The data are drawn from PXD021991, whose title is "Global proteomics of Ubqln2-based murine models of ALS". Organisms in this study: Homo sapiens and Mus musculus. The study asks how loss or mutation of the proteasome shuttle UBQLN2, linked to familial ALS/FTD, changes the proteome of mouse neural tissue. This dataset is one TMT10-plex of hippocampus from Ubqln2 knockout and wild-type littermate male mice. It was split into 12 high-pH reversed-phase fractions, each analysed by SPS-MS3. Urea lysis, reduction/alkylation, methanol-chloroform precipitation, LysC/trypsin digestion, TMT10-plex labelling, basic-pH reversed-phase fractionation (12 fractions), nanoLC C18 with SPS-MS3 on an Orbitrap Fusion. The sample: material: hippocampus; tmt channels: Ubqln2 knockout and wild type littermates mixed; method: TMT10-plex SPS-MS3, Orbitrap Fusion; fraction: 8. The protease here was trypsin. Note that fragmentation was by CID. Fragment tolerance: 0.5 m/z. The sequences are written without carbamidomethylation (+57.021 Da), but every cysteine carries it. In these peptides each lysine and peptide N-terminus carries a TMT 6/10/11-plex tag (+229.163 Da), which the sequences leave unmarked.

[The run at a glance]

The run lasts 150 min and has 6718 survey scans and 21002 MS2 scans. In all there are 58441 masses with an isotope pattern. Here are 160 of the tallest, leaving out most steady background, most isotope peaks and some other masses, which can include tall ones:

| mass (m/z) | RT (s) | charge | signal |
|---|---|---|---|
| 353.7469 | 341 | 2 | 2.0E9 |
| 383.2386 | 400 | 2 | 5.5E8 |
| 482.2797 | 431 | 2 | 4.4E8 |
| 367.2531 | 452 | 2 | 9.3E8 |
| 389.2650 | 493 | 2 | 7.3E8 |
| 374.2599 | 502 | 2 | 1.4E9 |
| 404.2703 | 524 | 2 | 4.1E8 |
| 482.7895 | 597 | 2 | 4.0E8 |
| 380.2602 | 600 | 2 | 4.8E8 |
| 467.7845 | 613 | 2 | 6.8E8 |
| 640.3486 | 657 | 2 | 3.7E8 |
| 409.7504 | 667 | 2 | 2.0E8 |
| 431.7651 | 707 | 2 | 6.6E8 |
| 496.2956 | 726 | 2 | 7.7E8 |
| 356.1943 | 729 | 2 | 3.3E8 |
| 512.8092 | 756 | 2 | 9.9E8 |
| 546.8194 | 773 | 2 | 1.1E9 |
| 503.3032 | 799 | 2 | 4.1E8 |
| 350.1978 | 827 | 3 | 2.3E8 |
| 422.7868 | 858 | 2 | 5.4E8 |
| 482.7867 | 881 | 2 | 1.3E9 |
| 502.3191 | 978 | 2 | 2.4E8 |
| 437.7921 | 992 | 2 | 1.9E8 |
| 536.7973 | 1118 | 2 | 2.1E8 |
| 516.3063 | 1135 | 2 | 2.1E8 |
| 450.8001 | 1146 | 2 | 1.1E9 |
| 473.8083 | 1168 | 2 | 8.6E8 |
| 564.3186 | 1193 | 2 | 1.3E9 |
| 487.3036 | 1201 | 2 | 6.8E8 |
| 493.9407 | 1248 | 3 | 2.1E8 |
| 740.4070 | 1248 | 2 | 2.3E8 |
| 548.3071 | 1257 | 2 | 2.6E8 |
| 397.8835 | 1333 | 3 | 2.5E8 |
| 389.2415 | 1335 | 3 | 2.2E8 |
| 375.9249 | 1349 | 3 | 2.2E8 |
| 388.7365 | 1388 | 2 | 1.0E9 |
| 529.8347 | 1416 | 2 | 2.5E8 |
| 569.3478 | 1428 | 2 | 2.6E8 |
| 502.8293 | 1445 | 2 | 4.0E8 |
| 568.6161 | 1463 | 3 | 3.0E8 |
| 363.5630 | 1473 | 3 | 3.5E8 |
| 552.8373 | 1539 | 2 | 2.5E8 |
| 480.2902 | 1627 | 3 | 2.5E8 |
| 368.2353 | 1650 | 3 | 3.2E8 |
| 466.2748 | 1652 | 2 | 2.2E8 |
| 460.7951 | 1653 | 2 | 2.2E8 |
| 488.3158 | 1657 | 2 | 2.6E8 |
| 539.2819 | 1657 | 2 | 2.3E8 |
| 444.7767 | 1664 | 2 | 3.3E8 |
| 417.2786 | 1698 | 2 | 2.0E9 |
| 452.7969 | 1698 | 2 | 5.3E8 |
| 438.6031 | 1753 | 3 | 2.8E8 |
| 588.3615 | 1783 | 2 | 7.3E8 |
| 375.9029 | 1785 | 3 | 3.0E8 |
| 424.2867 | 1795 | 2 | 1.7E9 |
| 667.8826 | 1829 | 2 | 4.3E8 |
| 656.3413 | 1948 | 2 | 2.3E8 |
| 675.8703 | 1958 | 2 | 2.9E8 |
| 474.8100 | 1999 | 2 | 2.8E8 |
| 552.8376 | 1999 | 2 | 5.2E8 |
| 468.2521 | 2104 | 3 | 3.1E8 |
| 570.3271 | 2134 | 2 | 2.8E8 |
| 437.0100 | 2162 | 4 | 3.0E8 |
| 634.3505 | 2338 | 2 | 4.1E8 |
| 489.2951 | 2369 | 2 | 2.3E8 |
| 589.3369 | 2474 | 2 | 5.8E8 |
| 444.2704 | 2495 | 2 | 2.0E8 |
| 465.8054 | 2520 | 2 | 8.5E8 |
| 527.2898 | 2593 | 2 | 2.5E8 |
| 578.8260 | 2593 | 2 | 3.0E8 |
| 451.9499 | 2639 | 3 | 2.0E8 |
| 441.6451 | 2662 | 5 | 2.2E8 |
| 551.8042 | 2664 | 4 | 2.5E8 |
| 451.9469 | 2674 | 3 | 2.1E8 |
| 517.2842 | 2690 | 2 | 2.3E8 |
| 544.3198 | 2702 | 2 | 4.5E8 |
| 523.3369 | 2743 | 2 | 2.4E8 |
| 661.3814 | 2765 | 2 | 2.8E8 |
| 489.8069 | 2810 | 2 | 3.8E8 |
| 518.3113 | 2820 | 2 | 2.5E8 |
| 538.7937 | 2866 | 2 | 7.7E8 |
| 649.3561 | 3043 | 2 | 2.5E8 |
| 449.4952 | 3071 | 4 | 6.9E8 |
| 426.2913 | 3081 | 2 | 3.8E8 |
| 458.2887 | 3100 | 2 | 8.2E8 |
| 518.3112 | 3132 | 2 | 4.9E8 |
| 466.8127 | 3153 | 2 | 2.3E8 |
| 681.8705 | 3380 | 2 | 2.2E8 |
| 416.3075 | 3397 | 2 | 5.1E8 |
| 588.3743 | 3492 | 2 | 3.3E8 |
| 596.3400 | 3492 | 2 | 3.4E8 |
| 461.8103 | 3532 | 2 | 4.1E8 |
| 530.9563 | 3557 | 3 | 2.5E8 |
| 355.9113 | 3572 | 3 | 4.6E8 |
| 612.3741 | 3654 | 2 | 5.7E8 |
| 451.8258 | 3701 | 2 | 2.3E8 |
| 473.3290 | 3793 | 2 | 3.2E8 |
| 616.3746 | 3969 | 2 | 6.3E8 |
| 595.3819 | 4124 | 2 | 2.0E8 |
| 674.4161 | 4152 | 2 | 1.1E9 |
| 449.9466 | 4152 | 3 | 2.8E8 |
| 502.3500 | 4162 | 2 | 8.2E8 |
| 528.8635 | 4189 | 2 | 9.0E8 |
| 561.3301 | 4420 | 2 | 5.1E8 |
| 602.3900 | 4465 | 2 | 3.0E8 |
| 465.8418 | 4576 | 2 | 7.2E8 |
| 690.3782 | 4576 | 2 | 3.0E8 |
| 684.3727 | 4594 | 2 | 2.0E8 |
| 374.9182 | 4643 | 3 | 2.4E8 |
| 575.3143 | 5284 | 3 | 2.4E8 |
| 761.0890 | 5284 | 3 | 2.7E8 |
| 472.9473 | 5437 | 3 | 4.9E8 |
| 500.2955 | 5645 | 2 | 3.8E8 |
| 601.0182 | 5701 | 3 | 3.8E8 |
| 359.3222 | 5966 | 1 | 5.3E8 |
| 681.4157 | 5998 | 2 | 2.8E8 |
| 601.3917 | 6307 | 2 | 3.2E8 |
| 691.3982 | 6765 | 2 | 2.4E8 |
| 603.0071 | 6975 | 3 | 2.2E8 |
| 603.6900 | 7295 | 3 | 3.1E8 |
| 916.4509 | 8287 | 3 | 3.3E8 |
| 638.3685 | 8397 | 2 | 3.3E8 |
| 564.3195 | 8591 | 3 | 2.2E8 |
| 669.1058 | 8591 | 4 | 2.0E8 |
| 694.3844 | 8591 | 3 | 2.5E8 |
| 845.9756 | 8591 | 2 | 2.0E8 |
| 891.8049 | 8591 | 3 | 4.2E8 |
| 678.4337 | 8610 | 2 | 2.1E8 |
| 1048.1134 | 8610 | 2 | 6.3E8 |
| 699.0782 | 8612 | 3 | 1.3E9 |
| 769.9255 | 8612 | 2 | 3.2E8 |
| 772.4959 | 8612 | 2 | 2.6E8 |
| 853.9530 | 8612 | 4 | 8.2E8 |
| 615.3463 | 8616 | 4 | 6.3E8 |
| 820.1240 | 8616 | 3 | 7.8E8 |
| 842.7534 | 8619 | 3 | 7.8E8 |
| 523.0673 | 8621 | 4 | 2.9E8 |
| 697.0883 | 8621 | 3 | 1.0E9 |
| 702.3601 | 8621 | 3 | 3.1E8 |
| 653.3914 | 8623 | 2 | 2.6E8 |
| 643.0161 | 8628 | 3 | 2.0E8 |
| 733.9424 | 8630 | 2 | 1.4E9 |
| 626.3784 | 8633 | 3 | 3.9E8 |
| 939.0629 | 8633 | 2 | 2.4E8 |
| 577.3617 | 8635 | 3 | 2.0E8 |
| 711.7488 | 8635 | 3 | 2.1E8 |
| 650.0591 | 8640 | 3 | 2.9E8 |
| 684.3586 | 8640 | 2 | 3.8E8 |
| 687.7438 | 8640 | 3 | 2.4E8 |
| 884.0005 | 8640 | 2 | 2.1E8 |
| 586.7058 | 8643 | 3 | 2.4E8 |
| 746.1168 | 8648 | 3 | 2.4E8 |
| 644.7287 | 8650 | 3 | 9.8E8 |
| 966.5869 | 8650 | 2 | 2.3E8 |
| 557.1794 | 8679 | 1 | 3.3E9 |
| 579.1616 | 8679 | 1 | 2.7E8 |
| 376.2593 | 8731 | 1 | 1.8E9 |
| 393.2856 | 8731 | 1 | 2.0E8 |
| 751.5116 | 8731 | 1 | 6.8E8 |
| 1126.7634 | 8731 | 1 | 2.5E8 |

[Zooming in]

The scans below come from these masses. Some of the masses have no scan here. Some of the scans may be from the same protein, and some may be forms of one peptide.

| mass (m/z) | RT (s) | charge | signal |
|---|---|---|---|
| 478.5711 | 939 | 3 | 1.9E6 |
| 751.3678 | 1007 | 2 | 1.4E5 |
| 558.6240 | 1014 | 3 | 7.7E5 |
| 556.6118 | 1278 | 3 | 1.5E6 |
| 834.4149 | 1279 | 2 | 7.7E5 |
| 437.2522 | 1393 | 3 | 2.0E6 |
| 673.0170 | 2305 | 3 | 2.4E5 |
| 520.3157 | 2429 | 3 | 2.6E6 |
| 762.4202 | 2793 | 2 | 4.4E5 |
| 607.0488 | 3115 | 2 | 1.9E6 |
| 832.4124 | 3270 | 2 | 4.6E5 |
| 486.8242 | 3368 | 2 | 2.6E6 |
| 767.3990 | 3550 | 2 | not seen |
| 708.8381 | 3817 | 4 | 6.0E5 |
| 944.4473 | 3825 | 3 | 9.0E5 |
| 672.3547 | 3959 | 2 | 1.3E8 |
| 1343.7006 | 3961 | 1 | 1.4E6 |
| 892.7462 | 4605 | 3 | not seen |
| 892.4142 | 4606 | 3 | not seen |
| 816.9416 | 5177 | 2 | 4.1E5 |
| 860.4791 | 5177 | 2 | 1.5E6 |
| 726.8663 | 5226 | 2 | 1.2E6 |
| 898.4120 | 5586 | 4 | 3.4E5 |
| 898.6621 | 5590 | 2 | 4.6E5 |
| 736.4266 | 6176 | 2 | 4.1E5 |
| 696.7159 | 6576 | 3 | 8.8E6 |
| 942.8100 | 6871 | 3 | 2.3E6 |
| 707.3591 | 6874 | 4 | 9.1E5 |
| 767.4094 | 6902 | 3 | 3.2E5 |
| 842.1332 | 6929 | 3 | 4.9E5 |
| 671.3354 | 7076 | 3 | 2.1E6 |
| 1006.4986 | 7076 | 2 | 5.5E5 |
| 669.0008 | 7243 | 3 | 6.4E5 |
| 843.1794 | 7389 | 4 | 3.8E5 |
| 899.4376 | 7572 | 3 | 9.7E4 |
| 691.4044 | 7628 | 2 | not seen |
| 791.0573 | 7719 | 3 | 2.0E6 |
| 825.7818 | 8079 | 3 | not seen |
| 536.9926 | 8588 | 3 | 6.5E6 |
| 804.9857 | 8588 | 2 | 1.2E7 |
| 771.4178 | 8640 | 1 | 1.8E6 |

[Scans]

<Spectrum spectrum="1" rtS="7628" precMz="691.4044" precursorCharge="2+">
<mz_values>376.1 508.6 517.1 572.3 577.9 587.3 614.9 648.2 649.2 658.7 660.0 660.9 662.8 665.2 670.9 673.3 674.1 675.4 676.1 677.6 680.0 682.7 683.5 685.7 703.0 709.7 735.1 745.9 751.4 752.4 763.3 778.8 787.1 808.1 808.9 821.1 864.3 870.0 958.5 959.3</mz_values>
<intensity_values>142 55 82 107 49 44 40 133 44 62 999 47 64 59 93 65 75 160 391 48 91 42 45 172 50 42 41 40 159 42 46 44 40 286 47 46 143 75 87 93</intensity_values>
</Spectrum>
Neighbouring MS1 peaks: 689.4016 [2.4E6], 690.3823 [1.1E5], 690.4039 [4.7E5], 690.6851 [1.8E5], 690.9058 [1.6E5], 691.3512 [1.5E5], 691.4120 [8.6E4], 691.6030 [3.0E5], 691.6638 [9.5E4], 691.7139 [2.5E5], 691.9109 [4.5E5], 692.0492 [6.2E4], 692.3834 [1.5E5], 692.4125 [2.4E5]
Best hit: not identified

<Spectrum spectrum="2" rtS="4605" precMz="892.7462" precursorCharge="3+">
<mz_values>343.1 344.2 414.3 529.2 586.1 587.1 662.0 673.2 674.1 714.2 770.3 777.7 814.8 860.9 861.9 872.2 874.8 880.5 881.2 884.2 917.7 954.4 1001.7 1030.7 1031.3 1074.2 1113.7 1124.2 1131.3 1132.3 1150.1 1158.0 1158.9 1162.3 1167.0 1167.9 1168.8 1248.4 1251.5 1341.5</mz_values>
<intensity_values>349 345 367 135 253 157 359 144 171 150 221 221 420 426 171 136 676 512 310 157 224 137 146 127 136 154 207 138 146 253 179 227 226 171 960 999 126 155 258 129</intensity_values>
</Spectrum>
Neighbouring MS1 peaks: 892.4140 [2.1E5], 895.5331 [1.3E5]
Best hit: QPMPSPSEGSLSSGGMDQGSDAPAR via the M+1 peak
Match probability: 0.90
From: Serine/threonine-protein kinase MRCK alpha (Cdc42bpa, Q3UU96)
Marked peaks:
* 1167.0 = b22^2+
* 880.5 = b16^2+
* 814.8 = b15^2+
* 414.3 = y4
* 343.1 = y3
* 1251.5 = b24^2+
* 586.1 = b3
* 1158.0 = b22-H2O^2+
* 770.3 = b5
* 1248.4 = y13
* 1074.2 = b20^2+
* 714.2 = b12^2+
* 1131.3 = b21^2+
* 673.2 = y7
* 954.4 = b7
* 529.2 = y5
* 1030.7 = b19^2+

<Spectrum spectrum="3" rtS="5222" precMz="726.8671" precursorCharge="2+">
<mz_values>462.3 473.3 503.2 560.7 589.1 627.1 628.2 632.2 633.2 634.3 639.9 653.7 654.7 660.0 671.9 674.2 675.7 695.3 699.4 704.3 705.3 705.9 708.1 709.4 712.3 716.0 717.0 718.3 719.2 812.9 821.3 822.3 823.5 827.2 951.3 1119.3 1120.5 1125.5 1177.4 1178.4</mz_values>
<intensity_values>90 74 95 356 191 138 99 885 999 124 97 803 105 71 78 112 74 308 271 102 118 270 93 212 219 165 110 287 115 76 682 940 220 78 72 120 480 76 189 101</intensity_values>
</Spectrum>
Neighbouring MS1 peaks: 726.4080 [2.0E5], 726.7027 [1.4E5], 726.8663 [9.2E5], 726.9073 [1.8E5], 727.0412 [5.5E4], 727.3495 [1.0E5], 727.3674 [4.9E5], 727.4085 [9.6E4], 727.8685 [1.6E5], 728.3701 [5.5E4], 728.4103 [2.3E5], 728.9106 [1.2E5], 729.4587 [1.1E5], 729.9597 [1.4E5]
Best hit: LCEPPPPVGEE
Match probability: 0.90
From: Phosphatidylinositol 3,4,5-trisphosphate-dependent Rac exchanger 2 protein (Prex2, Q3LAC4)
Marked peaks:
* 632.2 = b3
* 821.3 = y8
* 627.1 = y6
* 503.2 = b2

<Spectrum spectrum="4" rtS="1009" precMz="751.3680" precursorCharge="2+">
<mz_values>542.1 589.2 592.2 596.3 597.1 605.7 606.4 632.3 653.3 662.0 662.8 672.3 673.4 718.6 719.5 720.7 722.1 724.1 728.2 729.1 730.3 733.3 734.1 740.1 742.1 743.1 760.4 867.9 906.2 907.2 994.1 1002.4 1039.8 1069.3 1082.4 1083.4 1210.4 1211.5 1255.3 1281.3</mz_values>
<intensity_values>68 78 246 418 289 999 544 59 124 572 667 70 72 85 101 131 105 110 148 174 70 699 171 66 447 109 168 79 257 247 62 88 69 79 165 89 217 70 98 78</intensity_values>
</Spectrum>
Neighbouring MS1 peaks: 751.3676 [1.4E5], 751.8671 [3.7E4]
Best hit: HTQPSSSGAQLC
Match probability: 0.98
From: Fatty acid synthase (Fasn, P19096)
Marked peaks:
* 605.7 = b10^2+
* 742.1 = prec-H2O^2+
* 596.3 = b3
* 906.2 = y9
* 1210.4 = b10
* 1082.4 = b9
* 722.1 = y7
* 1083.4 = b9 13C
* 1211.5 = b10 13C
* 994.1 = b8-NH3

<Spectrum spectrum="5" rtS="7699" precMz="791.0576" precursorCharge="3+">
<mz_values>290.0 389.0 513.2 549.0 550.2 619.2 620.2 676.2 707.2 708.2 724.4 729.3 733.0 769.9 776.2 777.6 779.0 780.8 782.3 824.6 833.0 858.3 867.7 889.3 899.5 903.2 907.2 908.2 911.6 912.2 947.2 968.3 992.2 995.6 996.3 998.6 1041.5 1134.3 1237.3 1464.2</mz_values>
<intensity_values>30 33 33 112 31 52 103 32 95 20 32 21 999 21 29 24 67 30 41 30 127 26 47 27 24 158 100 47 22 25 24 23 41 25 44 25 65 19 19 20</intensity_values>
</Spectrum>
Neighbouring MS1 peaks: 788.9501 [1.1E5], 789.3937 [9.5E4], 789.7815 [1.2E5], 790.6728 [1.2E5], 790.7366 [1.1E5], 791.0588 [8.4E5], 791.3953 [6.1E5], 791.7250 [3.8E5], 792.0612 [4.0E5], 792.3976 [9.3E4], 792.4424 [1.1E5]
Best hit: ALVDTGCQYNLISSACVDR
Match probability: 0.99
From: Nuclear receptor-interacting protein 3 (Nrip3, Q9JJR9)
Marked peaks:
* 733.0 = b11^2+
* 903.2 = b15-H2O^2+
* 833.0 = b13^2+
* 549.0 = y4
* 620.2 = y5
* 907.2 = y8
* 707.2 = y6
* 1041.5 = b17^2+
* 619.2 = b9^2+
* 908.2 = y8 13C
* 992.2 = b16^2+
* 389.0 = y3
* 513.2 = b3
* 676.2 = b10^2+
* 290.0 = y2
* 776.2 = y7-H2O
* 889.3 = y8-H2O
* 729.3 = b5
* 708.2 = y6 13C
* 1237.3 = b9
* 1134.3 = y10

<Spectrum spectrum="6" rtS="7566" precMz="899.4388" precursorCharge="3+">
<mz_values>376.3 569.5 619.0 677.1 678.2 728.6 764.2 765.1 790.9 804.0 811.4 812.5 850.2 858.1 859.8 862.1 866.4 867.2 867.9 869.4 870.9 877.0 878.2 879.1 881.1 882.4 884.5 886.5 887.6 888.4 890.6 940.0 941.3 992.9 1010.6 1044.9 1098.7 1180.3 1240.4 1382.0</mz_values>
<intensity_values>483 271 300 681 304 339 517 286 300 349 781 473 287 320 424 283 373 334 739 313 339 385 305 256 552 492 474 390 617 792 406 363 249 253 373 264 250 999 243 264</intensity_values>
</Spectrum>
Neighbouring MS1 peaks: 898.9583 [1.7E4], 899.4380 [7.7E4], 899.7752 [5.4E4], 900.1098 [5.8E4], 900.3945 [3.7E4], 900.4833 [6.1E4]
Best hit: NGILAIEGTGSDVDDDMSGDEK
Match probability: 0.90
From: Ubiquitin carboxyl-terminal hydrolase 9X (Usp9x, P70398)
Marked peaks:
* 811.4 = b6
* 677.1 = y4
* 764.2 = y5
* 376.3 = y1
* 812.5 = b6 13C
* 1010.6 = b18^2+
* 728.6 = b13^2+
* 678.2 = y4 13C
* 850.2 = y14^2+
* 765.1 = y5 13C
* 1098.7 = b9
* 1240.4 = y9

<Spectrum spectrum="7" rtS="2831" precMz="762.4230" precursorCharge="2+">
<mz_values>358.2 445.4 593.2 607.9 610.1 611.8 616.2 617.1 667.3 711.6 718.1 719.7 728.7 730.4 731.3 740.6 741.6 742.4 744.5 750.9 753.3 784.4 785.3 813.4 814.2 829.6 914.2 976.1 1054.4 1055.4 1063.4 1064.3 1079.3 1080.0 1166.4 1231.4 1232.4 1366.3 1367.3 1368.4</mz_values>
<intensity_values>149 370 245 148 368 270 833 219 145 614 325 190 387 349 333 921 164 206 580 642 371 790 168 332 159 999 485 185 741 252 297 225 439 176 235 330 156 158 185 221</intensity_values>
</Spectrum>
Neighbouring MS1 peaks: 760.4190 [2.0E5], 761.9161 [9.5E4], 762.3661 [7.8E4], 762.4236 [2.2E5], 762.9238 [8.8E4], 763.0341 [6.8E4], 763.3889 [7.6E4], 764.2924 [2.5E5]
Best hit: GASPAAETPPLQR
Match probability: 0.90
From: Epidermal growth factor receptor kinase substrate 8-like protein 1 (Eps8l1, Q8R5F8)
Marked peaks:
* 914.2 = b8
* 1079.3 = y10
* 753.3 = prec-H2O^2+
* 610.1 = y5
* 813.4 = b7
* 593.2 = y5-NH3
* 1166.4 = y11
* 814.2 = b7 13C
* 358.2 = b2

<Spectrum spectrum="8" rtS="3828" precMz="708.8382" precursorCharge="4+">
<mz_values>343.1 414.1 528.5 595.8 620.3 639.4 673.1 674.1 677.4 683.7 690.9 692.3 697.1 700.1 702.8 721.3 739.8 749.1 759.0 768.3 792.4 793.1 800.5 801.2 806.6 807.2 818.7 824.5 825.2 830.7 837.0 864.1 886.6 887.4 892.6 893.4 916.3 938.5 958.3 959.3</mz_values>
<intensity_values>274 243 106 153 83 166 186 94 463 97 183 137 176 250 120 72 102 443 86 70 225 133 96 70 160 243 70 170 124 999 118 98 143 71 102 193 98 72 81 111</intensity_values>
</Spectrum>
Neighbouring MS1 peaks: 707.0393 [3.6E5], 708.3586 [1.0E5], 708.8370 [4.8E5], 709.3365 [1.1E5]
Best hit: RQPMPSPSEGSLSSGGMDQGSDAPAR via the M+1 peak
Match probability: 0.90
From: Serine/threonine-protein kinase MRCK alpha (Cdc42bpa, Q3UU96)
Marked peaks:
* 749.1 = b12^2+
* 343.1 = y3
* 414.1 = y4
* 792.4 = b13^2+
* 673.1 = y7
* 692.3 = b11^2+
* 916.3 = y9
* 674.1 = y7 13C
* 620.3 = b9^2+
* 958.3 = b17^2+
* 768.3 = y16^2+
* 801.2 = y8

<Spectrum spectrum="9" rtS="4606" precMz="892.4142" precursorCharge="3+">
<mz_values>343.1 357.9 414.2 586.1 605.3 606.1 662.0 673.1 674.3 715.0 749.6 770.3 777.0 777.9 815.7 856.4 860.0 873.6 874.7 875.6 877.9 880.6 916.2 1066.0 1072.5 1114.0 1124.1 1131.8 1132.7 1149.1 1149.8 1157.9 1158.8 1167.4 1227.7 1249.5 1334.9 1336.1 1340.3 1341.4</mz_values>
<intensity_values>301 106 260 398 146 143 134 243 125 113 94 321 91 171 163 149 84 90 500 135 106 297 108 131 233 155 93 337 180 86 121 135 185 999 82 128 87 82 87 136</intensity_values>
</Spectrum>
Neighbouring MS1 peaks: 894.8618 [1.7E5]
Best hit: QPMPSPSEGSLSSGGMDQGSDAPAR
Match probability: 0.90
From: Serine/threonine-protein kinase MRCK alpha (Cdc42bpa, Q3UU96)
Marked peaks:
* 1167.4 = b22^2+
* 586.1 = b3
* 1131.8 = b21^2+
* 770.3 = b5
* 343.1 = y3
* 880.6 = b16^2+
* 414.2 = y4
* 673.1 = y7
* 674.3 = y7 13C
* 916.2 = y9

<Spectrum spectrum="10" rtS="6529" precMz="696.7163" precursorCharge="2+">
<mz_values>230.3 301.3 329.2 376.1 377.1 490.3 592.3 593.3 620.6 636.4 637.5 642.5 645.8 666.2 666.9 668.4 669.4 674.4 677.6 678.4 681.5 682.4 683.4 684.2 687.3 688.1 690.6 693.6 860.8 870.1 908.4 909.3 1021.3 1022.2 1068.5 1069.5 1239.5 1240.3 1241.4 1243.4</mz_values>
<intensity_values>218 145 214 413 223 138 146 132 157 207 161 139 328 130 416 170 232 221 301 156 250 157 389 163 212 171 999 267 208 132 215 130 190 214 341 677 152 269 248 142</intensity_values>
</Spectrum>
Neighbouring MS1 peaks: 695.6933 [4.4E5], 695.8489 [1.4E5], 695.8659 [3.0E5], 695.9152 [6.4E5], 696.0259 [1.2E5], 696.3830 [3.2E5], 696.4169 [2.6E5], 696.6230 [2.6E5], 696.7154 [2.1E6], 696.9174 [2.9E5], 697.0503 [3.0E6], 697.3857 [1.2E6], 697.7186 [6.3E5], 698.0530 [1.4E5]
Best hit: no confident match

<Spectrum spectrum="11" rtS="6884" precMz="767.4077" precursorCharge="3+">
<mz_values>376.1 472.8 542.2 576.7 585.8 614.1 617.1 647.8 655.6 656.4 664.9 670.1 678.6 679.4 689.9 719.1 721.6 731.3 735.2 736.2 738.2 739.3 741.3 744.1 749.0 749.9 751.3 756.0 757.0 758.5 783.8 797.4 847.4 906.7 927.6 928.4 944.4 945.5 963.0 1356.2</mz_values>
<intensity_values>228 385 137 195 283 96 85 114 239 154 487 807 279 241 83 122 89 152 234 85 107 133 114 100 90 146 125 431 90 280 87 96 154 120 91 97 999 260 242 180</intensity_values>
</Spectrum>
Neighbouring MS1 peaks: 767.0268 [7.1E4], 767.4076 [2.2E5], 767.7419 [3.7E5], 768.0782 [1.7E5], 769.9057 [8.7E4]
Best hit: GHLATM[Oxidation]LNSWPEDNIK
Match probability: 0.45
Could also be: GHIATM[Oxidation]LNSWPEDNIK (0.45)
I/L variants: identical fragment masses.
From: NADP-dependent malic enzyme, mitochondrial (Me3, Q8BMF3)
Marked peaks for the first candidate:
* 944.4 = y6
* 472.8 = y6^2+
* 585.8 = b9^2+
* 678.6 = b10^2+
* 945.5 = y6 13C
* 963.0 = b15^2+
* 376.1 = y1
* 576.7 = b9-H2O^2+
* 847.4 = y5
* 542.2 = b8^2+
* 906.7 = b14^2+

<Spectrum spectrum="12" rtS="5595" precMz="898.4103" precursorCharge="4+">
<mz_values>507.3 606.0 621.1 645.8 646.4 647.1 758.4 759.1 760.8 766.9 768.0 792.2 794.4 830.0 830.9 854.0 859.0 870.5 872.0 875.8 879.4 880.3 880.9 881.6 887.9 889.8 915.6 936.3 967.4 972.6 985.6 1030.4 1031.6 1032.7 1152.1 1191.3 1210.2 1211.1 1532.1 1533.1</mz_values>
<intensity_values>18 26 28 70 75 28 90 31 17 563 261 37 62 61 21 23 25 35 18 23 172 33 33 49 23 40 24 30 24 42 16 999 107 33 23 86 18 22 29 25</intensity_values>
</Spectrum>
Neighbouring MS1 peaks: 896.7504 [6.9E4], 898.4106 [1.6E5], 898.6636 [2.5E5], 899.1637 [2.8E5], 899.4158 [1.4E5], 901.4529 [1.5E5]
Best hit: TVVPGDHLLEPEAAGGGGGDPPQGGCGSGGGGGGCDR
Match probability: 0.90
From: Potassium voltage-gated channel subfamily A member 3 (Kcna3, P16390)
Marked peaks:
* 1030.4 = b20^2+ or b8-H2O
* 766.9 = y17^2+
* 879.4 = y10
* 1191.3 = b23^2+
* 645.8 = b10^2+
* 794.4 = b13^2+
* 830.0 = b14^2+
* 972.6 = b19^2+
* 792.2 = y9
* 880.3 = y10 13C
* 936.3 = y11
* 621.1 = y6
* 915.6 = b17^2+

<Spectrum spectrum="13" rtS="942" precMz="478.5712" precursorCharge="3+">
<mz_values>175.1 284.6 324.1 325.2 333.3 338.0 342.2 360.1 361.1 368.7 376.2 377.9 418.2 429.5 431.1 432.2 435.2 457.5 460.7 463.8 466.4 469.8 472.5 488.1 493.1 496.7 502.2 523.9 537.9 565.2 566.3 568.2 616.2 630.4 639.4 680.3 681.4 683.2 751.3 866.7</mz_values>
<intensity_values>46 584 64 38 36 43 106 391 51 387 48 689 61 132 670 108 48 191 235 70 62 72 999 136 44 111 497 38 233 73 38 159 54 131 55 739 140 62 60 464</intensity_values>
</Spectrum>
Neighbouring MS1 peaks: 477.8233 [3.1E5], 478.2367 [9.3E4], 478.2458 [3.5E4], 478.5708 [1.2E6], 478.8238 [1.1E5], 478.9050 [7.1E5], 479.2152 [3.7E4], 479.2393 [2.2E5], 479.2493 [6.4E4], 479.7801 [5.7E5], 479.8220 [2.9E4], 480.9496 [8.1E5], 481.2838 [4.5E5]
Best hit: STFDADHAGQR
Match probability: 0.99
From: YLP motif-containing protein 1 (Ylpm1, D3YWX2)
Marked peaks:
* 472.5 = prec-H2O^3+
* 680.3 = b4
* 377.9 = y7^2+
* 431.1 = y4
* 284.6 = y5^2+
* 502.2 = b7^2+
* 360.1 = y3
* 537.9 = b8^2+
* 568.2 = y5
* 681.4 = b4 13C
* 630.4 = b10^2+
* 432.2 = y4 13C
* 342.2 = y6^2+
* 565.2 = b3
* 683.2 = y6
* 418.2 = b2
* 751.3 = b5
* 361.1 = y3 13C
* 376.2 = b5^2+
* 435.2 = y8^2+
* 175.1 = y1

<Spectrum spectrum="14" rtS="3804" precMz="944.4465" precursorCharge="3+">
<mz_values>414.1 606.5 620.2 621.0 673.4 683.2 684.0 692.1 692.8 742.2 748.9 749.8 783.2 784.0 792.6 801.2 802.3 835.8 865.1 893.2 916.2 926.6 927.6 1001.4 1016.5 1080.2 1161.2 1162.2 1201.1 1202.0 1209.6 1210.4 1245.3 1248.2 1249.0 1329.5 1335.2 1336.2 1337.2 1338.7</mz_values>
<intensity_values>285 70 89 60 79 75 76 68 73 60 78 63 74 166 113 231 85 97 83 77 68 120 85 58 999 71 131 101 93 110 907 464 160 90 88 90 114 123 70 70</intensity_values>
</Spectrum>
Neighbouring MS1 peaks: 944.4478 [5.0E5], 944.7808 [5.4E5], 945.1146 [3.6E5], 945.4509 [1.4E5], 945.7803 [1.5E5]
Relative to scan 9, the neutral mass is about 156.10 Da heavier. Recurring here: that scan's y4 and y9. Shifted by that mass, divided by the ion's charge: scan 9's b3 to 742.2 (b4 here), b5 to 926.6 (b6 here), b21^2+ to 1209.6 (b22^2+ here), b22^2+ to 1245.3 (b23^2+ here).
Best hit: RQPMPSPSEGSLSSGGMDQGSDAPAR
Match probability: 0.99
From: Serine/threonine-protein kinase MRCK alpha (Cdc42bpa, Q3UU96)
Marked peaks:
* 1209.6 = b22^2+
* 414.1 = y4
* 801.2 = y8
* 1245.3 = b23^2+
* 1161.2 = y12
* 926.6 = b6
* 1335.2 = y14
* 792.6 = b13^2+
* 1162.2 = y12 13C
* 835.8 = b14^2+
* 1329.5 = b25^2+
* 1248.2 = y13
* 620.2 = b9^2+
* 802.3 = y8 13C
* 927.6 = b6 13C
* 748.9 = b12^2+
* 893.2 = b16^2+
* 1080.2 = b19^2+
* 916.2 = y9
* 692.1 = b11^2+
* 742.2 = b4

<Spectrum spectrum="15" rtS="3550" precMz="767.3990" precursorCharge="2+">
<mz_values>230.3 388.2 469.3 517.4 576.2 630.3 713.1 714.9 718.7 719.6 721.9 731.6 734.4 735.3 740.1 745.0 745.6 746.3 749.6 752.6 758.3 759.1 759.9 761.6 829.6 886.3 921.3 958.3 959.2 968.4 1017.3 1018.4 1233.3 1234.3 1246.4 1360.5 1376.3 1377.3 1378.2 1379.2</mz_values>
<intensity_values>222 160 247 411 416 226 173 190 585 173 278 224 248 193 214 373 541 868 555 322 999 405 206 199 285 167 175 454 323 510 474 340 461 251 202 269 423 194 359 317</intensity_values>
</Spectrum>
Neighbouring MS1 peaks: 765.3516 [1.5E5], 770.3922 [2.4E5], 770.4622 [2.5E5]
Best hit: ASELQAECAGLR
Match probability: 0.99
From: Fibrinogen C domain-containing protein 1 (Fibcd1, A2AV25)
Marked peaks:
* 1017.3 = y9
* 1233.3 = y11
* 958.3 = b7
* 576.2 = y5
* 517.4 = b3
* 1018.4 = y9 13C
* 959.2 = b7 13C
* 829.6 = b6
* 1234.3 = y11 13C
* 630.3 = b4
* 740.1 = b5-H2O
* 1246.4 = b10
* 886.3 = y8-H2O
* 388.2 = b2

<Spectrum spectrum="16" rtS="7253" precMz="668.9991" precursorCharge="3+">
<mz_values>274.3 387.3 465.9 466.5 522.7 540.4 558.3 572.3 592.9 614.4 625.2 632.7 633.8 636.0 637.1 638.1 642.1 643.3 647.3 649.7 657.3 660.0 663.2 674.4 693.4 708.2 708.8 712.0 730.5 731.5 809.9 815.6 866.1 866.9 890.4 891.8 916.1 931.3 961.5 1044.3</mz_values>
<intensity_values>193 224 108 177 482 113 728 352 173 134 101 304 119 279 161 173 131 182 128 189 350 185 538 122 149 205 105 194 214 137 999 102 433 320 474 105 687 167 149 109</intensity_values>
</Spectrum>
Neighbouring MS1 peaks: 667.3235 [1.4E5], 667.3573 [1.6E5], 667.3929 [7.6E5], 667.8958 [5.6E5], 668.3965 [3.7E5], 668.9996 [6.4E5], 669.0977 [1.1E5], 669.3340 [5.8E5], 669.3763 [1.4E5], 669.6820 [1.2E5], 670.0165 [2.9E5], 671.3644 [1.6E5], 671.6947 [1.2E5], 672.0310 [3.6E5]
Best hit: GDEEAEALACSANALVR
Match probability: 0.99
From: Solute carrier family 12 member 9 (Slc12a9, Q99MR3)
Marked peaks:
* 809.9 = b14^2+
* 558.3 = b9^2+
* 916.1 = b16^2+
* 663.2 = prec-H2O^3+
* 522.7 = b8^2+
* 890.4 = y8
* 866.1 = b15^2+
* 572.3 = y5
* 387.3 = y3
* 730.5 = y7
* 274.3 = y2
* 643.3 = y6
* 638.1 = y12^2+ or b10^2+
* 931.3 = b7
* 961.5 = y9
* 1044.3 = b8

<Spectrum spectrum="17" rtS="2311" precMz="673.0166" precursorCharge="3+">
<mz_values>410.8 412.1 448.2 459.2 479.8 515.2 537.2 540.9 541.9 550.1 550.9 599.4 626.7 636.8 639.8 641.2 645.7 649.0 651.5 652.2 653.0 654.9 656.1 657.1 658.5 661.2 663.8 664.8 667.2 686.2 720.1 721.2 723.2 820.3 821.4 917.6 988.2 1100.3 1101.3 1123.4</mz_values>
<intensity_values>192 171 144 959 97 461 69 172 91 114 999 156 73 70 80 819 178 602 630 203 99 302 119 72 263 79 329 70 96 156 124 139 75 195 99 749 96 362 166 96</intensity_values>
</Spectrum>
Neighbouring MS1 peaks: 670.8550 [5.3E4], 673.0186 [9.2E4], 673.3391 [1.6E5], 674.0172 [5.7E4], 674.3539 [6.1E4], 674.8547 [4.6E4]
Best hit: RN[Deamidated]TTPTGAAPPAGMTSTR
Match probability: 0.80
From: Isoform 4 of Microtubule-associated protein 4 (Map4, P27546-4) (or a close relative), if the peptide is right
Marked peaks:
* 550.9 = b9^2+
* 459.2 = y9^2+
* 515.2 = b8^2+
* 1100.3 = b9
* 652.2 = y6
* 820.3 = y8
* 410.8 = y8^2+
* 1101.3 = b9 13C
* 599.4 = b10^2+
* 821.4 = y8 13C
* 653.0 = y6 13C
* 479.8 = b7^2+
* 667.2 = prec-H2O^3+
* 988.2 = y10
* 723.2 = y7

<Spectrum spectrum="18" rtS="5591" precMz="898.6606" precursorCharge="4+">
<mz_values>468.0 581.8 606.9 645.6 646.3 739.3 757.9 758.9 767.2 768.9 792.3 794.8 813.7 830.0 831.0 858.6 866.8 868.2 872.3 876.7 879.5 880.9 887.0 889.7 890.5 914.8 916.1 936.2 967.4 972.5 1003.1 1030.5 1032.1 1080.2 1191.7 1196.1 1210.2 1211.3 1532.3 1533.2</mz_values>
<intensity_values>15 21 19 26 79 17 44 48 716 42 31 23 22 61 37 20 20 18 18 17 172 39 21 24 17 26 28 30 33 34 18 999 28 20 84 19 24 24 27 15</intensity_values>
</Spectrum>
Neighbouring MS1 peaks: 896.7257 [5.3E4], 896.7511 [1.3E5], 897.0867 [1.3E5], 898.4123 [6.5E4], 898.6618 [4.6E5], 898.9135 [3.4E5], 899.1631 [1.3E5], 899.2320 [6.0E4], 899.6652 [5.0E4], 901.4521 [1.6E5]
Best hit: TVVPGDHLLEPEAAGGGGGDPPQGGCGSGGGGGGCDR via the M+1 peak
Match probability: 0.75
Could also be: TVVPGDHLLEPEAAGGGGGDPPQ[Deamidated]GGCGSGGGGGGCDR (0.15)
A deamidated peptide is hard to tell from a heavier isotope of the unmodified one.
From: Potassium voltage-gated channel subfamily A member 3 (Kcna3, P16390)
Marked peaks for the first candidate:
* 767.2 = y17^2+
* 879.5 = y10
* 830.0 = b14^2+
* 758.9 = b12^2+
* 972.5 = b19^2+
* 792.3 = y9
* 936.2 = y11
* 1210.2 = y14
* 887.0 = b16^2+

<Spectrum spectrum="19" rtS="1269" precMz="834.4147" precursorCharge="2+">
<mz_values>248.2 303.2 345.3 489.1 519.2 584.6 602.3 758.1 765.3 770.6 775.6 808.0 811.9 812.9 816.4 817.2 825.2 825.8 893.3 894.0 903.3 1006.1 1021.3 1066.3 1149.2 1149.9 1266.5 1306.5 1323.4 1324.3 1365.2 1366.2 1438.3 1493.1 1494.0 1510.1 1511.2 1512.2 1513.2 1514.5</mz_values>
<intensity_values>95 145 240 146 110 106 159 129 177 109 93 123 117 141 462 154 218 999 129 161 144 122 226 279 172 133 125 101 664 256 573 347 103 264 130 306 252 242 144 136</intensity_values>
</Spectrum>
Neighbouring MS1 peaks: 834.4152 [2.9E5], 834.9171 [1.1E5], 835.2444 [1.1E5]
Best hit: DGSLYQQQSEQR
Match probability: 0.99
From: Mitogen-activated protein kinase kinase kinase kinase 3 (Map4k3, Q99JP0)
Marked peaks:
* 825.8 = prec-H2O^2+
* 1323.4 = y11
* 1066.3 = y8
* 1324.3 = y11 13C
* 345.3 = b1
* 1021.3 = b7
* 765.3 = b5
* 1149.2 = b8
* 602.3 = b4
* 489.1 = b3
* 303.2 = y2
* 903.3 = y7
* 893.3 = b6
* 1266.5 = y10
* 519.2 = y4
* 1306.5 = y11-NH3

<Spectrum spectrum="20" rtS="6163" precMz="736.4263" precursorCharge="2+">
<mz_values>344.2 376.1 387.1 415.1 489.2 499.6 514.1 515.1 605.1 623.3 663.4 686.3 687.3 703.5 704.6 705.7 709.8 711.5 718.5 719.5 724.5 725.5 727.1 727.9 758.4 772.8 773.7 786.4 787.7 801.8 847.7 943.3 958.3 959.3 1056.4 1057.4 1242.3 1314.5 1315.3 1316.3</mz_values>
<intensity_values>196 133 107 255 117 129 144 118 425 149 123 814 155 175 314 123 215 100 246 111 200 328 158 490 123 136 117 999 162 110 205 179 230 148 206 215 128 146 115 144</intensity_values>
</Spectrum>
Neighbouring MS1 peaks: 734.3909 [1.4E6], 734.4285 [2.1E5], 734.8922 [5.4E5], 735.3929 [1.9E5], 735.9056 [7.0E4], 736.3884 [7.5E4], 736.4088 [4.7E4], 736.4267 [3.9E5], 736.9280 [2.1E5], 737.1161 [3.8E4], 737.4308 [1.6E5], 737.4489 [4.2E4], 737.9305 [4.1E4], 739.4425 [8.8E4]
Best hit: NAVGDSLGILQR
Match probability: 0.99
From: Vesicular glutamate transporter 3 (Slc17a8, Q8BFU8)
Marked peaks:
* 786.4 = y7
* 686.3 = b5
* 415.1 = b2
* 958.3 = y9
* 1057.4 = y10
* 1056.4 = b9
* 344.2 = b1
* 943.3 = b8
* 727.1 = prec-H2O^2+
* 687.3 = b5 13C
* 959.3 = y9 13C
* 514.1 = b3
* 387.1 = a2

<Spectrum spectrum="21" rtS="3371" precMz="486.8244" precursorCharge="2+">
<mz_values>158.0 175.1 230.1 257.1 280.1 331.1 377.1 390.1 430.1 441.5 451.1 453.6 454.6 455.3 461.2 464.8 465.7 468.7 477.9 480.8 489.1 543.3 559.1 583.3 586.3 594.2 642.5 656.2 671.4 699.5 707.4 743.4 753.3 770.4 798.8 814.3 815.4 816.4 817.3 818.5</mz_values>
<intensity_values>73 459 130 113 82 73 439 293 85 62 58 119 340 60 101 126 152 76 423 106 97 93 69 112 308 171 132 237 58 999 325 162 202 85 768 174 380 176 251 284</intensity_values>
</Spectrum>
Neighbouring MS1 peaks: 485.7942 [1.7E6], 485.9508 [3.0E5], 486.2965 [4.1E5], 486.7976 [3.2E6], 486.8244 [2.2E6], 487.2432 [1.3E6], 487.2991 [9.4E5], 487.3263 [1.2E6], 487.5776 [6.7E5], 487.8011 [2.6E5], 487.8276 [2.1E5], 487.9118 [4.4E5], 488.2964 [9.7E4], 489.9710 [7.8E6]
Best hit: TVGVIVR
Match probability: 0.95
From: Transcription elongation factor SPT5 (Supt5h, O55201)
Marked peaks:
* 699.5 = b5
* 798.8 = b6
* 175.1 = y1
* 477.9 = prec-H2O^2+
* 586.3 = b4
* 642.5 = y6
* 257.1 = y2-NH3
* 543.3 = y5
* 430.1 = b2
* 158.0 = y1-NH3
* 331.1 = b1
* 671.4 = a5

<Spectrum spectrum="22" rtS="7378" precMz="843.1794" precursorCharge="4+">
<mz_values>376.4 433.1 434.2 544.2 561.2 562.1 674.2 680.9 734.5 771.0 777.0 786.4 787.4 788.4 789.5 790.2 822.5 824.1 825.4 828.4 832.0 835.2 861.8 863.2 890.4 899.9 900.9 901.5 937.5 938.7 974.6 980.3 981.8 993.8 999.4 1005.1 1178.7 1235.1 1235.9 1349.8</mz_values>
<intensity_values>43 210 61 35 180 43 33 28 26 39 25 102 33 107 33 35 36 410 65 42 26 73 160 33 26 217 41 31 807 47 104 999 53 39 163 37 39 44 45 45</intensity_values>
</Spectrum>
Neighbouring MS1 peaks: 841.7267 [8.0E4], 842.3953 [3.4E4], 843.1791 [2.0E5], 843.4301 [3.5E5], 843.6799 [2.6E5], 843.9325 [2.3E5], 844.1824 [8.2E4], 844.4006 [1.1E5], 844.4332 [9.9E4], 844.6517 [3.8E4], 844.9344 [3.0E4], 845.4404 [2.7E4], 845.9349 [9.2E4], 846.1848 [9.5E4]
Best hit: EREHNFQPGDNVEVCEGELINLQGK
Match probability: 0.90
From: Transcription elongation factor SPT5 (Supt5h, O55201)
Marked peaks:
* 937.5 = b22^3+
* 824.1 = b19^3+
* 899.9 = y14-H2O^2+
* 433.1 = y2
* 561.2 = y3
* 861.8 = b20^3+
* 788.4 = y5
* 434.2 = y2 13C
* 1235.1 = b19^2+
* 562.1 = y3 13C
* 1178.7 = b18^2+
* 544.2 = y3-NH3
* 789.5 = y5 13C
* 674.2 = y4
* 901.5 = y6

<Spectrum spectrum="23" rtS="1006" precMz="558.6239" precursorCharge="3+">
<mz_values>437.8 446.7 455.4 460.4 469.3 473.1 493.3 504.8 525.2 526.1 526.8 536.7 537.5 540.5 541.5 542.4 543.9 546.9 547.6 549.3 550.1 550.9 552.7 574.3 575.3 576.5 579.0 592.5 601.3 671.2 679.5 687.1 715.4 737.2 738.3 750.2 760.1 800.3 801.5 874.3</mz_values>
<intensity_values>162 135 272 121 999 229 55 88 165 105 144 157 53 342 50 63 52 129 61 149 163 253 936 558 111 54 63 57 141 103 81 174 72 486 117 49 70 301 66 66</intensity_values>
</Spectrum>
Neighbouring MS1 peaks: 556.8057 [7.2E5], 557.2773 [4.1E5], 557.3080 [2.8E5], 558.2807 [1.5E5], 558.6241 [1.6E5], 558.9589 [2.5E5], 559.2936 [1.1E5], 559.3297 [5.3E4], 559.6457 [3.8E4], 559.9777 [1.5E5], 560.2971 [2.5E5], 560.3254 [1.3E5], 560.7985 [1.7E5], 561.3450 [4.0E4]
Best hit: AAQGNEHYTGVAAR
Match probability: 0.99
From: Talin-2 (Tln2, Q71LX4)
Marked peaks:
* 469.3 = b7^2+
* 552.7 = prec-H2O^3+
* 574.3 = y6
* 737.2 = y7
* 800.3 = b6
* 473.1 = y5
* 687.1 = y13^2+
* 437.8 = y8^2+
* 601.3 = b9^2+
* 738.3 = y7 13C
* 575.3 = y6 13C
* 671.2 = b5
* 679.5 = b11^2+
* 874.3 = y8
* 801.5 = b6 13C
* 750.2 = b13^2+

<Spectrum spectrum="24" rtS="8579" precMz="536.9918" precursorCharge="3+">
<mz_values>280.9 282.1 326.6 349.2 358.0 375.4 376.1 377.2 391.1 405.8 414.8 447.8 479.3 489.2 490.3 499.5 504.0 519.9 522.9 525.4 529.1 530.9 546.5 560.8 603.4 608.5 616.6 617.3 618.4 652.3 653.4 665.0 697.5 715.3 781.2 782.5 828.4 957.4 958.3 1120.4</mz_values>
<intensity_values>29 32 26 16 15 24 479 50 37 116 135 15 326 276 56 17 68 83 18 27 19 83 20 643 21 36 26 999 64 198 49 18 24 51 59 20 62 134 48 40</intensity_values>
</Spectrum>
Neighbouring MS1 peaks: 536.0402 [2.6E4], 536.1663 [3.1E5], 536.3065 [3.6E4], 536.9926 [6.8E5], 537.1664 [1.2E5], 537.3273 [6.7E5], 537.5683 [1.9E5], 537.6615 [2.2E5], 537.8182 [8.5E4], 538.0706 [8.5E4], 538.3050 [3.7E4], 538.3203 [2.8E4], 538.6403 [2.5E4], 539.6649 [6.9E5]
Best hit: ALEATIEYIK
Match probability: 0.99
From: Talin-2 (Tln2, Q71LX4)
Marked peaks:
* 617.3 = b9^2+
* 560.8 = b8^2+
* 376.1 = y1
* 479.3 = b7^2+
* 489.2 = y2
* 652.3 = y3
* 414.8 = b6^2+
* 957.4 = b7
* 405.8 = b6-H2O^2+
* 530.9 = prec-H2O^3+
* 828.4 = b6
* 781.2 = y4
* 490.3 = y2 13C
* 715.3 = b5
* 377.2 = y1 13C
* 653.4 = y3 13C
* 958.3 = b7 13C
* 1120.4 = b8
* 391.1 = y4^2+
* 326.6 = y3^2+

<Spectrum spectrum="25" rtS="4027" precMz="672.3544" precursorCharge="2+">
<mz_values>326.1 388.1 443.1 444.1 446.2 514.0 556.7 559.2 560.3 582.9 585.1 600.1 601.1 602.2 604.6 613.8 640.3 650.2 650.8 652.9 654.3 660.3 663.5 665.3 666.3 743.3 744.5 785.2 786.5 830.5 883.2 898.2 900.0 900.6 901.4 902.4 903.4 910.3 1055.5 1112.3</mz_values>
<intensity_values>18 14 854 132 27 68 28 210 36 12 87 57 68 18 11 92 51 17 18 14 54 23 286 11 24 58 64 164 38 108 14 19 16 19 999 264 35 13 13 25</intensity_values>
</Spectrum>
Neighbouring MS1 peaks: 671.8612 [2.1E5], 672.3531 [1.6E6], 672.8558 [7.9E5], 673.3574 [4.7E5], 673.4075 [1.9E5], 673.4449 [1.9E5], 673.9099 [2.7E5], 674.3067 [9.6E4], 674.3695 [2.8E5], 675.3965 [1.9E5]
Best hit: SELPSSAPGGGGV
Match probability: 0.99
From: FXYD domain-containing ion transport regulator 7 (Fxyd7, P59648)
Marked peaks:
* 901.4 = b7
* 443.1 = y6
* 663.5 = prec-H2O^2+
* 902.4 = b7 13C
* 559.2 = b3
* 785.2 = y10
* 444.1 = y6 13C
* 830.5 = b6
* 601.1 = y8
* 514.0 = y7
* 743.3 = b5
* 560.3 = b3 13C
* 446.2 = b2
* 1112.3 = b10
* 602.2 = y8 13C

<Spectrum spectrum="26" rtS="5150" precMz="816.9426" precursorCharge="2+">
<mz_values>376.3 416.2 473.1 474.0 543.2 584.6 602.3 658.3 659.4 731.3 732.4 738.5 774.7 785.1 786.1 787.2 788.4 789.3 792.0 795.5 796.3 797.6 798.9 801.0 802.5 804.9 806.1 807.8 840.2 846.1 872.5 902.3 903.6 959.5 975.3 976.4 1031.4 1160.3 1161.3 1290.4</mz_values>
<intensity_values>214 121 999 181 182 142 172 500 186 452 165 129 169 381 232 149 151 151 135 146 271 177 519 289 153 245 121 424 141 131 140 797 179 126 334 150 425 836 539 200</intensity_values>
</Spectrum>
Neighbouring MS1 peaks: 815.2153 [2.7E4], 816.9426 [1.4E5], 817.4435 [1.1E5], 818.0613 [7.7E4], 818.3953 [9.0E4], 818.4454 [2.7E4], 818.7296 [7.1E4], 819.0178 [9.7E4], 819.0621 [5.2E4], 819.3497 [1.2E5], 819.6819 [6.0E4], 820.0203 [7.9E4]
Best hit: LSLDEDEEPK
Match probability: 0.99
From: Adhesion G protein-coupled receptor B2 (Adgrb2, Q8CGM1)
Marked peaks:
* 473.1 = y2
* 1160.3 = b8
* 902.3 = b6
* 1161.3 = b8 13C
* 658.3 = b4
* 731.3 = y4
* 1031.4 = b7
* 807.8 = prec-H2O^2+
* 975.3 = y6
* 376.3 = y1
* 1290.4 = y9
* 659.4 = b4 13C
* 543.2 = b3
* 474.0 = y2 13C
* 602.3 = y3
* 732.4 = y4 13C
* 976.4 = y6 13C

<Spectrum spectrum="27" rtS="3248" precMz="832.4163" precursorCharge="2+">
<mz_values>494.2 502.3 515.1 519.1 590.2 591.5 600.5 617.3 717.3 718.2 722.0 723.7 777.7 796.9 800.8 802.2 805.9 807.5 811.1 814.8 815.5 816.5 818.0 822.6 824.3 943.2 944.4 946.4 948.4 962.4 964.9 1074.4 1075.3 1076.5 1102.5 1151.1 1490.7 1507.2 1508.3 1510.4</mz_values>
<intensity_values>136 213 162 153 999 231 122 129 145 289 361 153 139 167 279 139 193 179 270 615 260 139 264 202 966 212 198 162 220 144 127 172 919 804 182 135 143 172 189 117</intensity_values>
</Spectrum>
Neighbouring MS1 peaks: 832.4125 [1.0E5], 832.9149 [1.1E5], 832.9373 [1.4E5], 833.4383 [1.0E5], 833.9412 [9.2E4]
Best hit: no peptide assigned

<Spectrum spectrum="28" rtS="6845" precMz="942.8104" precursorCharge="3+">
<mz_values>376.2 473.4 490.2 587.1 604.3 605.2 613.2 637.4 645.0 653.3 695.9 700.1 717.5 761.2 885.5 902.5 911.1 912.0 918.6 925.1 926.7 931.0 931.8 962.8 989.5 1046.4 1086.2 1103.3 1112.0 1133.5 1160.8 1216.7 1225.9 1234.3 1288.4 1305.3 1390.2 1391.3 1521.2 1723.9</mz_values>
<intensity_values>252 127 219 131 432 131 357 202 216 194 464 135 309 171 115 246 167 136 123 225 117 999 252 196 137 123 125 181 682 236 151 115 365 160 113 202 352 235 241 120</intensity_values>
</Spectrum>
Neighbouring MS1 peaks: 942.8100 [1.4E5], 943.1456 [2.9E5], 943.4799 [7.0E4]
Best hit: NGLVSSCSVTGVMSDNSGQLNNK
Match probability: 0.99
From: Isoform 4 of Microtubule-associated protein 4 (Map4, P27546-4) (or a close relative)
Marked peaks:
* 1112.0 = b20^2+
* 695.9 = b12^2+
* 604.3 = y3
* 1225.9 = b22^2+
* 613.2 = b4
* 717.5 = y4
* 376.2 = y1
* 902.5 = y6
* 1133.5 = b9
* 490.2 = y2
* 637.4 = b11-H2O^2+
* 962.8 = b17^2+
* 653.3 = y10^2+
* 1103.3 = y8
* 761.2 = b13^2+
* 1234.3 = b10
* 989.5 = y7
* 605.2 = y3 13C
* 587.1 = y3-NH3
* 1046.4 = b19-H2O^2+
* 1723.9 = b15
* 885.5 = y6-NH3
* 1288.4 = y10-NH3

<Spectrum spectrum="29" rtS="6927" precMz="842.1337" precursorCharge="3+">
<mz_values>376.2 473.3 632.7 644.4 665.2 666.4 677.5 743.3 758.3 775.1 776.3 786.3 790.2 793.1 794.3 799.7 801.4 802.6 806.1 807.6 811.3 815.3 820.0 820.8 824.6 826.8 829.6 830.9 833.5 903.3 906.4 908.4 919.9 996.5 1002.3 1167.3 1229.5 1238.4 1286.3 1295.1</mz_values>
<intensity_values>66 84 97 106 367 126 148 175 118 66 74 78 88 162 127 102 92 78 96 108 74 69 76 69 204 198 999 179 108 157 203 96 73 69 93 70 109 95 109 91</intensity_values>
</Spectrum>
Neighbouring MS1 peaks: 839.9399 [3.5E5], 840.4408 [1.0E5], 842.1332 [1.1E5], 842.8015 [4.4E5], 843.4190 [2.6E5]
Best hit: AISEAGAPPGSAGPLLLQPQQHR
Match probability: 0.90
From: Transmembrane protein 121B (Tmem121b, Q99MX7)
Marked peaks:
* 829.6 = b7
* 665.2 = y5
* 906.4 = y7
* 793.1 = y6
* 666.4 = y5 13C
* 758.3 = b6
* 1229.5 = y10
* 799.7 = y15^2+
* 908.4 = b8-H2O
* 1238.4 = b12
* 1002.3 = y8-NH3
* 473.3 = a3
* 776.3 = y6-NH3
* 811.3 = b7-H2O

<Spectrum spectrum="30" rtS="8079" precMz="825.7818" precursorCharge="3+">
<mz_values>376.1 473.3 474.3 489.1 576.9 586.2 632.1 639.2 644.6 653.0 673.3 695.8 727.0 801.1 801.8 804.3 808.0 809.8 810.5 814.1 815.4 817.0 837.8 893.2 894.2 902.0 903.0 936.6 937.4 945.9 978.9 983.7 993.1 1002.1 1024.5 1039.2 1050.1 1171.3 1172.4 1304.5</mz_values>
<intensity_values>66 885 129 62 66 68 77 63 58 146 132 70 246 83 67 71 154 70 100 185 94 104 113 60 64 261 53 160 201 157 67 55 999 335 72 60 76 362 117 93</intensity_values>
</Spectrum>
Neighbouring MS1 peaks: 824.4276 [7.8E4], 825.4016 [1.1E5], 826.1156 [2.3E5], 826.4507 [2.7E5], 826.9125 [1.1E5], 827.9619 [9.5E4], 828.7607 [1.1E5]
Best hit: QGPSQPLSFPENYQSLPK
Match probability: 0.99
From: Pleckstrin homology domain-containing family A member 7 (Plekha7, Q3UIL6)
Marked peaks:
* 993.1 = b16-H2O^2+
* 473.3 = y2
* 1171.3 = b9
* 1002.1 = b16^2+
* 902.0 = b14^2+
* 937.4 = b7
* 936.6 = b15-H2O^2+
* 945.9 = b15^2+
* 653.0 = y9^2+
* 673.3 = y4
* 474.3 = y2 13C
* 1172.4 = b9 13C
* 837.8 = b13^2+
* 1304.5 = y9
* 801.1 = y5
* 1024.5 = b8
* 376.1 = y1

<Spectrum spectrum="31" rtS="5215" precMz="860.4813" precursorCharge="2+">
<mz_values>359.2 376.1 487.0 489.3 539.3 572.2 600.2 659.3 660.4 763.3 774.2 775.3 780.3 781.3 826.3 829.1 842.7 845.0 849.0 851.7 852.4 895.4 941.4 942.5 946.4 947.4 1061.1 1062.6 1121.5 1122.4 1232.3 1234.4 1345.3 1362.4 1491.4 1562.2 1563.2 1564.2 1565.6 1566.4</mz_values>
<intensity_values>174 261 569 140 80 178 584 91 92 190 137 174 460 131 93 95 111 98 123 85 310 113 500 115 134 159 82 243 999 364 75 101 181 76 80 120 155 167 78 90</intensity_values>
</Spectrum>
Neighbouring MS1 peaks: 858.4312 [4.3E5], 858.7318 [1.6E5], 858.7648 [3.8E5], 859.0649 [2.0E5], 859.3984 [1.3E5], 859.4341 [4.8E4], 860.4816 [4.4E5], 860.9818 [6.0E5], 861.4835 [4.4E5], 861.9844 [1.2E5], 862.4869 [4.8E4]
Best hit: SENVDSAEAVLK
Match probability: 0.90
From: Contactin-associated protein-like 4 (Cntnap4, Q99P47)
Marked peaks:
* 852.4 = prec-NH3^2+
* 376.1 = y1
* 359.2 = y1-NH3
* 489.3 = y2
* 774.2 = b5
* 946.4 = y7
* 659.3 = y4 or b4
* 851.7 = prec-H2O^2+

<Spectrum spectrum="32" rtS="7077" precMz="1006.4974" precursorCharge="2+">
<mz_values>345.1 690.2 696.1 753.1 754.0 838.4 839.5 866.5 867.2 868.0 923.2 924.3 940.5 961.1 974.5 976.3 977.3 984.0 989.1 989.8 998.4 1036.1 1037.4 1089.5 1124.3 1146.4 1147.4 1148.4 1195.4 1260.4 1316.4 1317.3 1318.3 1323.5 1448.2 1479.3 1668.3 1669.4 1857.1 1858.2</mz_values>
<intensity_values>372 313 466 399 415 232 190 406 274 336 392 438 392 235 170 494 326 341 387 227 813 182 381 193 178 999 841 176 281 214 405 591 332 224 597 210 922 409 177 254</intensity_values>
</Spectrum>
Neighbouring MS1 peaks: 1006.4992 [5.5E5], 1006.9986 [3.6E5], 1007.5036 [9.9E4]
Best hit: DGYMGIGLSAQGVNMNR
Match probability: 0.90
From: Ran-binding protein 9 (Ranbp9, P69566) (or a close relative)
Marked peaks:
* 1146.4 = y11
* 1147.4 = y11 13C
* 998.4 = prec-NH3^2+
* 976.3 = y9
* 696.1 = b4
* 1316.4 = y13
* 753.1 = b5
* 923.2 = b7
* 345.1 = b1
* 977.3 = y9 13C
* 690.2 = y6
* 1089.5 = y10

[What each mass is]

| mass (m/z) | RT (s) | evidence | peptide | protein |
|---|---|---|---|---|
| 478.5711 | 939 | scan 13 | STFDADHAGQR | Ylpm1 |
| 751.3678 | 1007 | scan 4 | HTQPSSSGAQLC | Fasn |
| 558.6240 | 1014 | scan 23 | AAQGNEHYTGVAAR | Tln2 |
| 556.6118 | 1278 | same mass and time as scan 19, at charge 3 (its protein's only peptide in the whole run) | DGSLYQQQSEQR | Map4k3 (rests on one peptide) |
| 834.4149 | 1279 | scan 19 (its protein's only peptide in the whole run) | DGSLYQQQSEQR | Map4k3 (rests on one peptide) |
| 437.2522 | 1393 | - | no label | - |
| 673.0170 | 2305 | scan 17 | RN[Deamidated]TTPTGAAPPAGMTSTR (uncertain) | Map4 (or a close relative), if the peptide is right |
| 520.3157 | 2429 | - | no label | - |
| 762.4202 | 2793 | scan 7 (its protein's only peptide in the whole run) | GASPAAETPPLQR | Eps8l1 (rests on one peptide) |
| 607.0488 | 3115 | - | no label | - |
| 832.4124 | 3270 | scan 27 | no label | - |
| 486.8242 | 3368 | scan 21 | TVGVIVR | Supt5h |
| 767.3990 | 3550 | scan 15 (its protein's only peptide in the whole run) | ASELQAECAGLR | Fibcd1 (rests on one peptide) |
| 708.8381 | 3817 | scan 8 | RQPMPSPSEGSLSSGGMDQGSDAPAR via the M+1 peak | Cdc42bpa |
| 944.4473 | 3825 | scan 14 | RQPMPSPSEGSLSSGGMDQGSDAPAR | Cdc42bpa |
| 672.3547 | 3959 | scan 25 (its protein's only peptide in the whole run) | SELPSSAPGGGGV | Fxyd7 (rests on one peptide) |
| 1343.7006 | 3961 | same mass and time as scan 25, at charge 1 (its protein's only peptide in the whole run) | SELPSSAPGGGGV | Fxyd7 (rests on one peptide) |
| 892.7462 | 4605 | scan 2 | QPMPSPSEGSLSSGGMDQGSDAPAR via the M+1 peak | Cdc42bpa |
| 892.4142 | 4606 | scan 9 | QPMPSPSEGSLSSGGMDQGSDAPAR | Cdc42bpa |
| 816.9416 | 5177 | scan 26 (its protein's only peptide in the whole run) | LSLDEDEEPK | Adgrb2 (rests on one peptide) |
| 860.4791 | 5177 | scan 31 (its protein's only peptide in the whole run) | SENVDSAEAVLK | Cntnap4 (rests on one peptide) |
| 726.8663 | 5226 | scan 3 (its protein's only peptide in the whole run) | LCEPPPPVGEE | Prex2 (rests on one peptide) |
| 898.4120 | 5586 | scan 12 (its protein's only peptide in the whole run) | TVVPGDHLLEPEAAGGGGGDPPQGGCGSGGGGGGCDR | Kcna3 (rests on one peptide) |
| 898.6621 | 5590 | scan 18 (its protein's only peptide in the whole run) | TVVPGDHLLEPEAAGGGGGDPPQGGCGSGGGGGGCDR via the M+1 peak (uncertain) | Kcna3 (rests on one peptide) |
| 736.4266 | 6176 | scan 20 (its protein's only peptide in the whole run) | NAVGDSLGILQR | Slc17a8 (rests on one peptide) |
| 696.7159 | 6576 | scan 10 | no label | - |
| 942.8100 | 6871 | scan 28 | NGLVSSCSVTGVMSDNSGQLNNK | Map4 (or a close relative) |
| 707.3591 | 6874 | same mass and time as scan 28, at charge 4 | NGLVSSCSVTGVMSDNSGQLNNK | Map4 (or a close relative) |
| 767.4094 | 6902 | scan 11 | GHLATM[Oxidation]LNSWPEDNIK (I or L uncertain) | Me3 |
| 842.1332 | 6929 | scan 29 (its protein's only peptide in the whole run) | AISEAGAPPGSAGPLLLQPQQHR | Tmem121b (rests on one peptide) |
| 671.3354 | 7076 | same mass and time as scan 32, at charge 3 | DGYMGIGLSAQGVNMNR | Ranbp9 (or a close relative) |
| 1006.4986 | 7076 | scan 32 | DGYMGIGLSAQGVNMNR | Ranbp9 (or a close relative) |
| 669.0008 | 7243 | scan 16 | GDEEAEALACSANALVR | Slc12a9 |
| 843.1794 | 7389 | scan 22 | EREHNFQPGDNVEVCEGELINLQGK | Supt5h |
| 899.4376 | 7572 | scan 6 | NGILAIEGTGSDVDDDMSGDEK | Usp9x |
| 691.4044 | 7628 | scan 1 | no label | - |
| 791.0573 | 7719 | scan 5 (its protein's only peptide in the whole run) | ALVDTGCQYNLISSACVDR | Nrip3 (rests on one peptide) |
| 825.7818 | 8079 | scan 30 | QGPSQPLSFPENYQSLPK | Plekha7 |
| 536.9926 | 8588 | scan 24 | ALEATIEYIK | Tln2 |
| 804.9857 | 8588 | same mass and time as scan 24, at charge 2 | ALEATIEYIK | Tln2 |
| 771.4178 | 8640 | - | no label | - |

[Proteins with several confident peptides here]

- Scans 2, 8, 9 and 14: 2 peptides of Serine/threonine-protein kinase MRCK alpha (Cdc42bpa, Q3UU96). These scans cover residues 1646-1671 of its 1719 residues.
- Scans 21 and 22: 2 peptides of Transcription elongation factor SPT5 (Supt5h, O55201). These scans cover residues 413-437 and 544-550 of its 1082 residues.
- Scans 23 and 24: 2 peptides of Talin-2 (Tln2, Q71LX4). These scans cover residues 1112-1125 and 2057-2066 of its 2375 residues.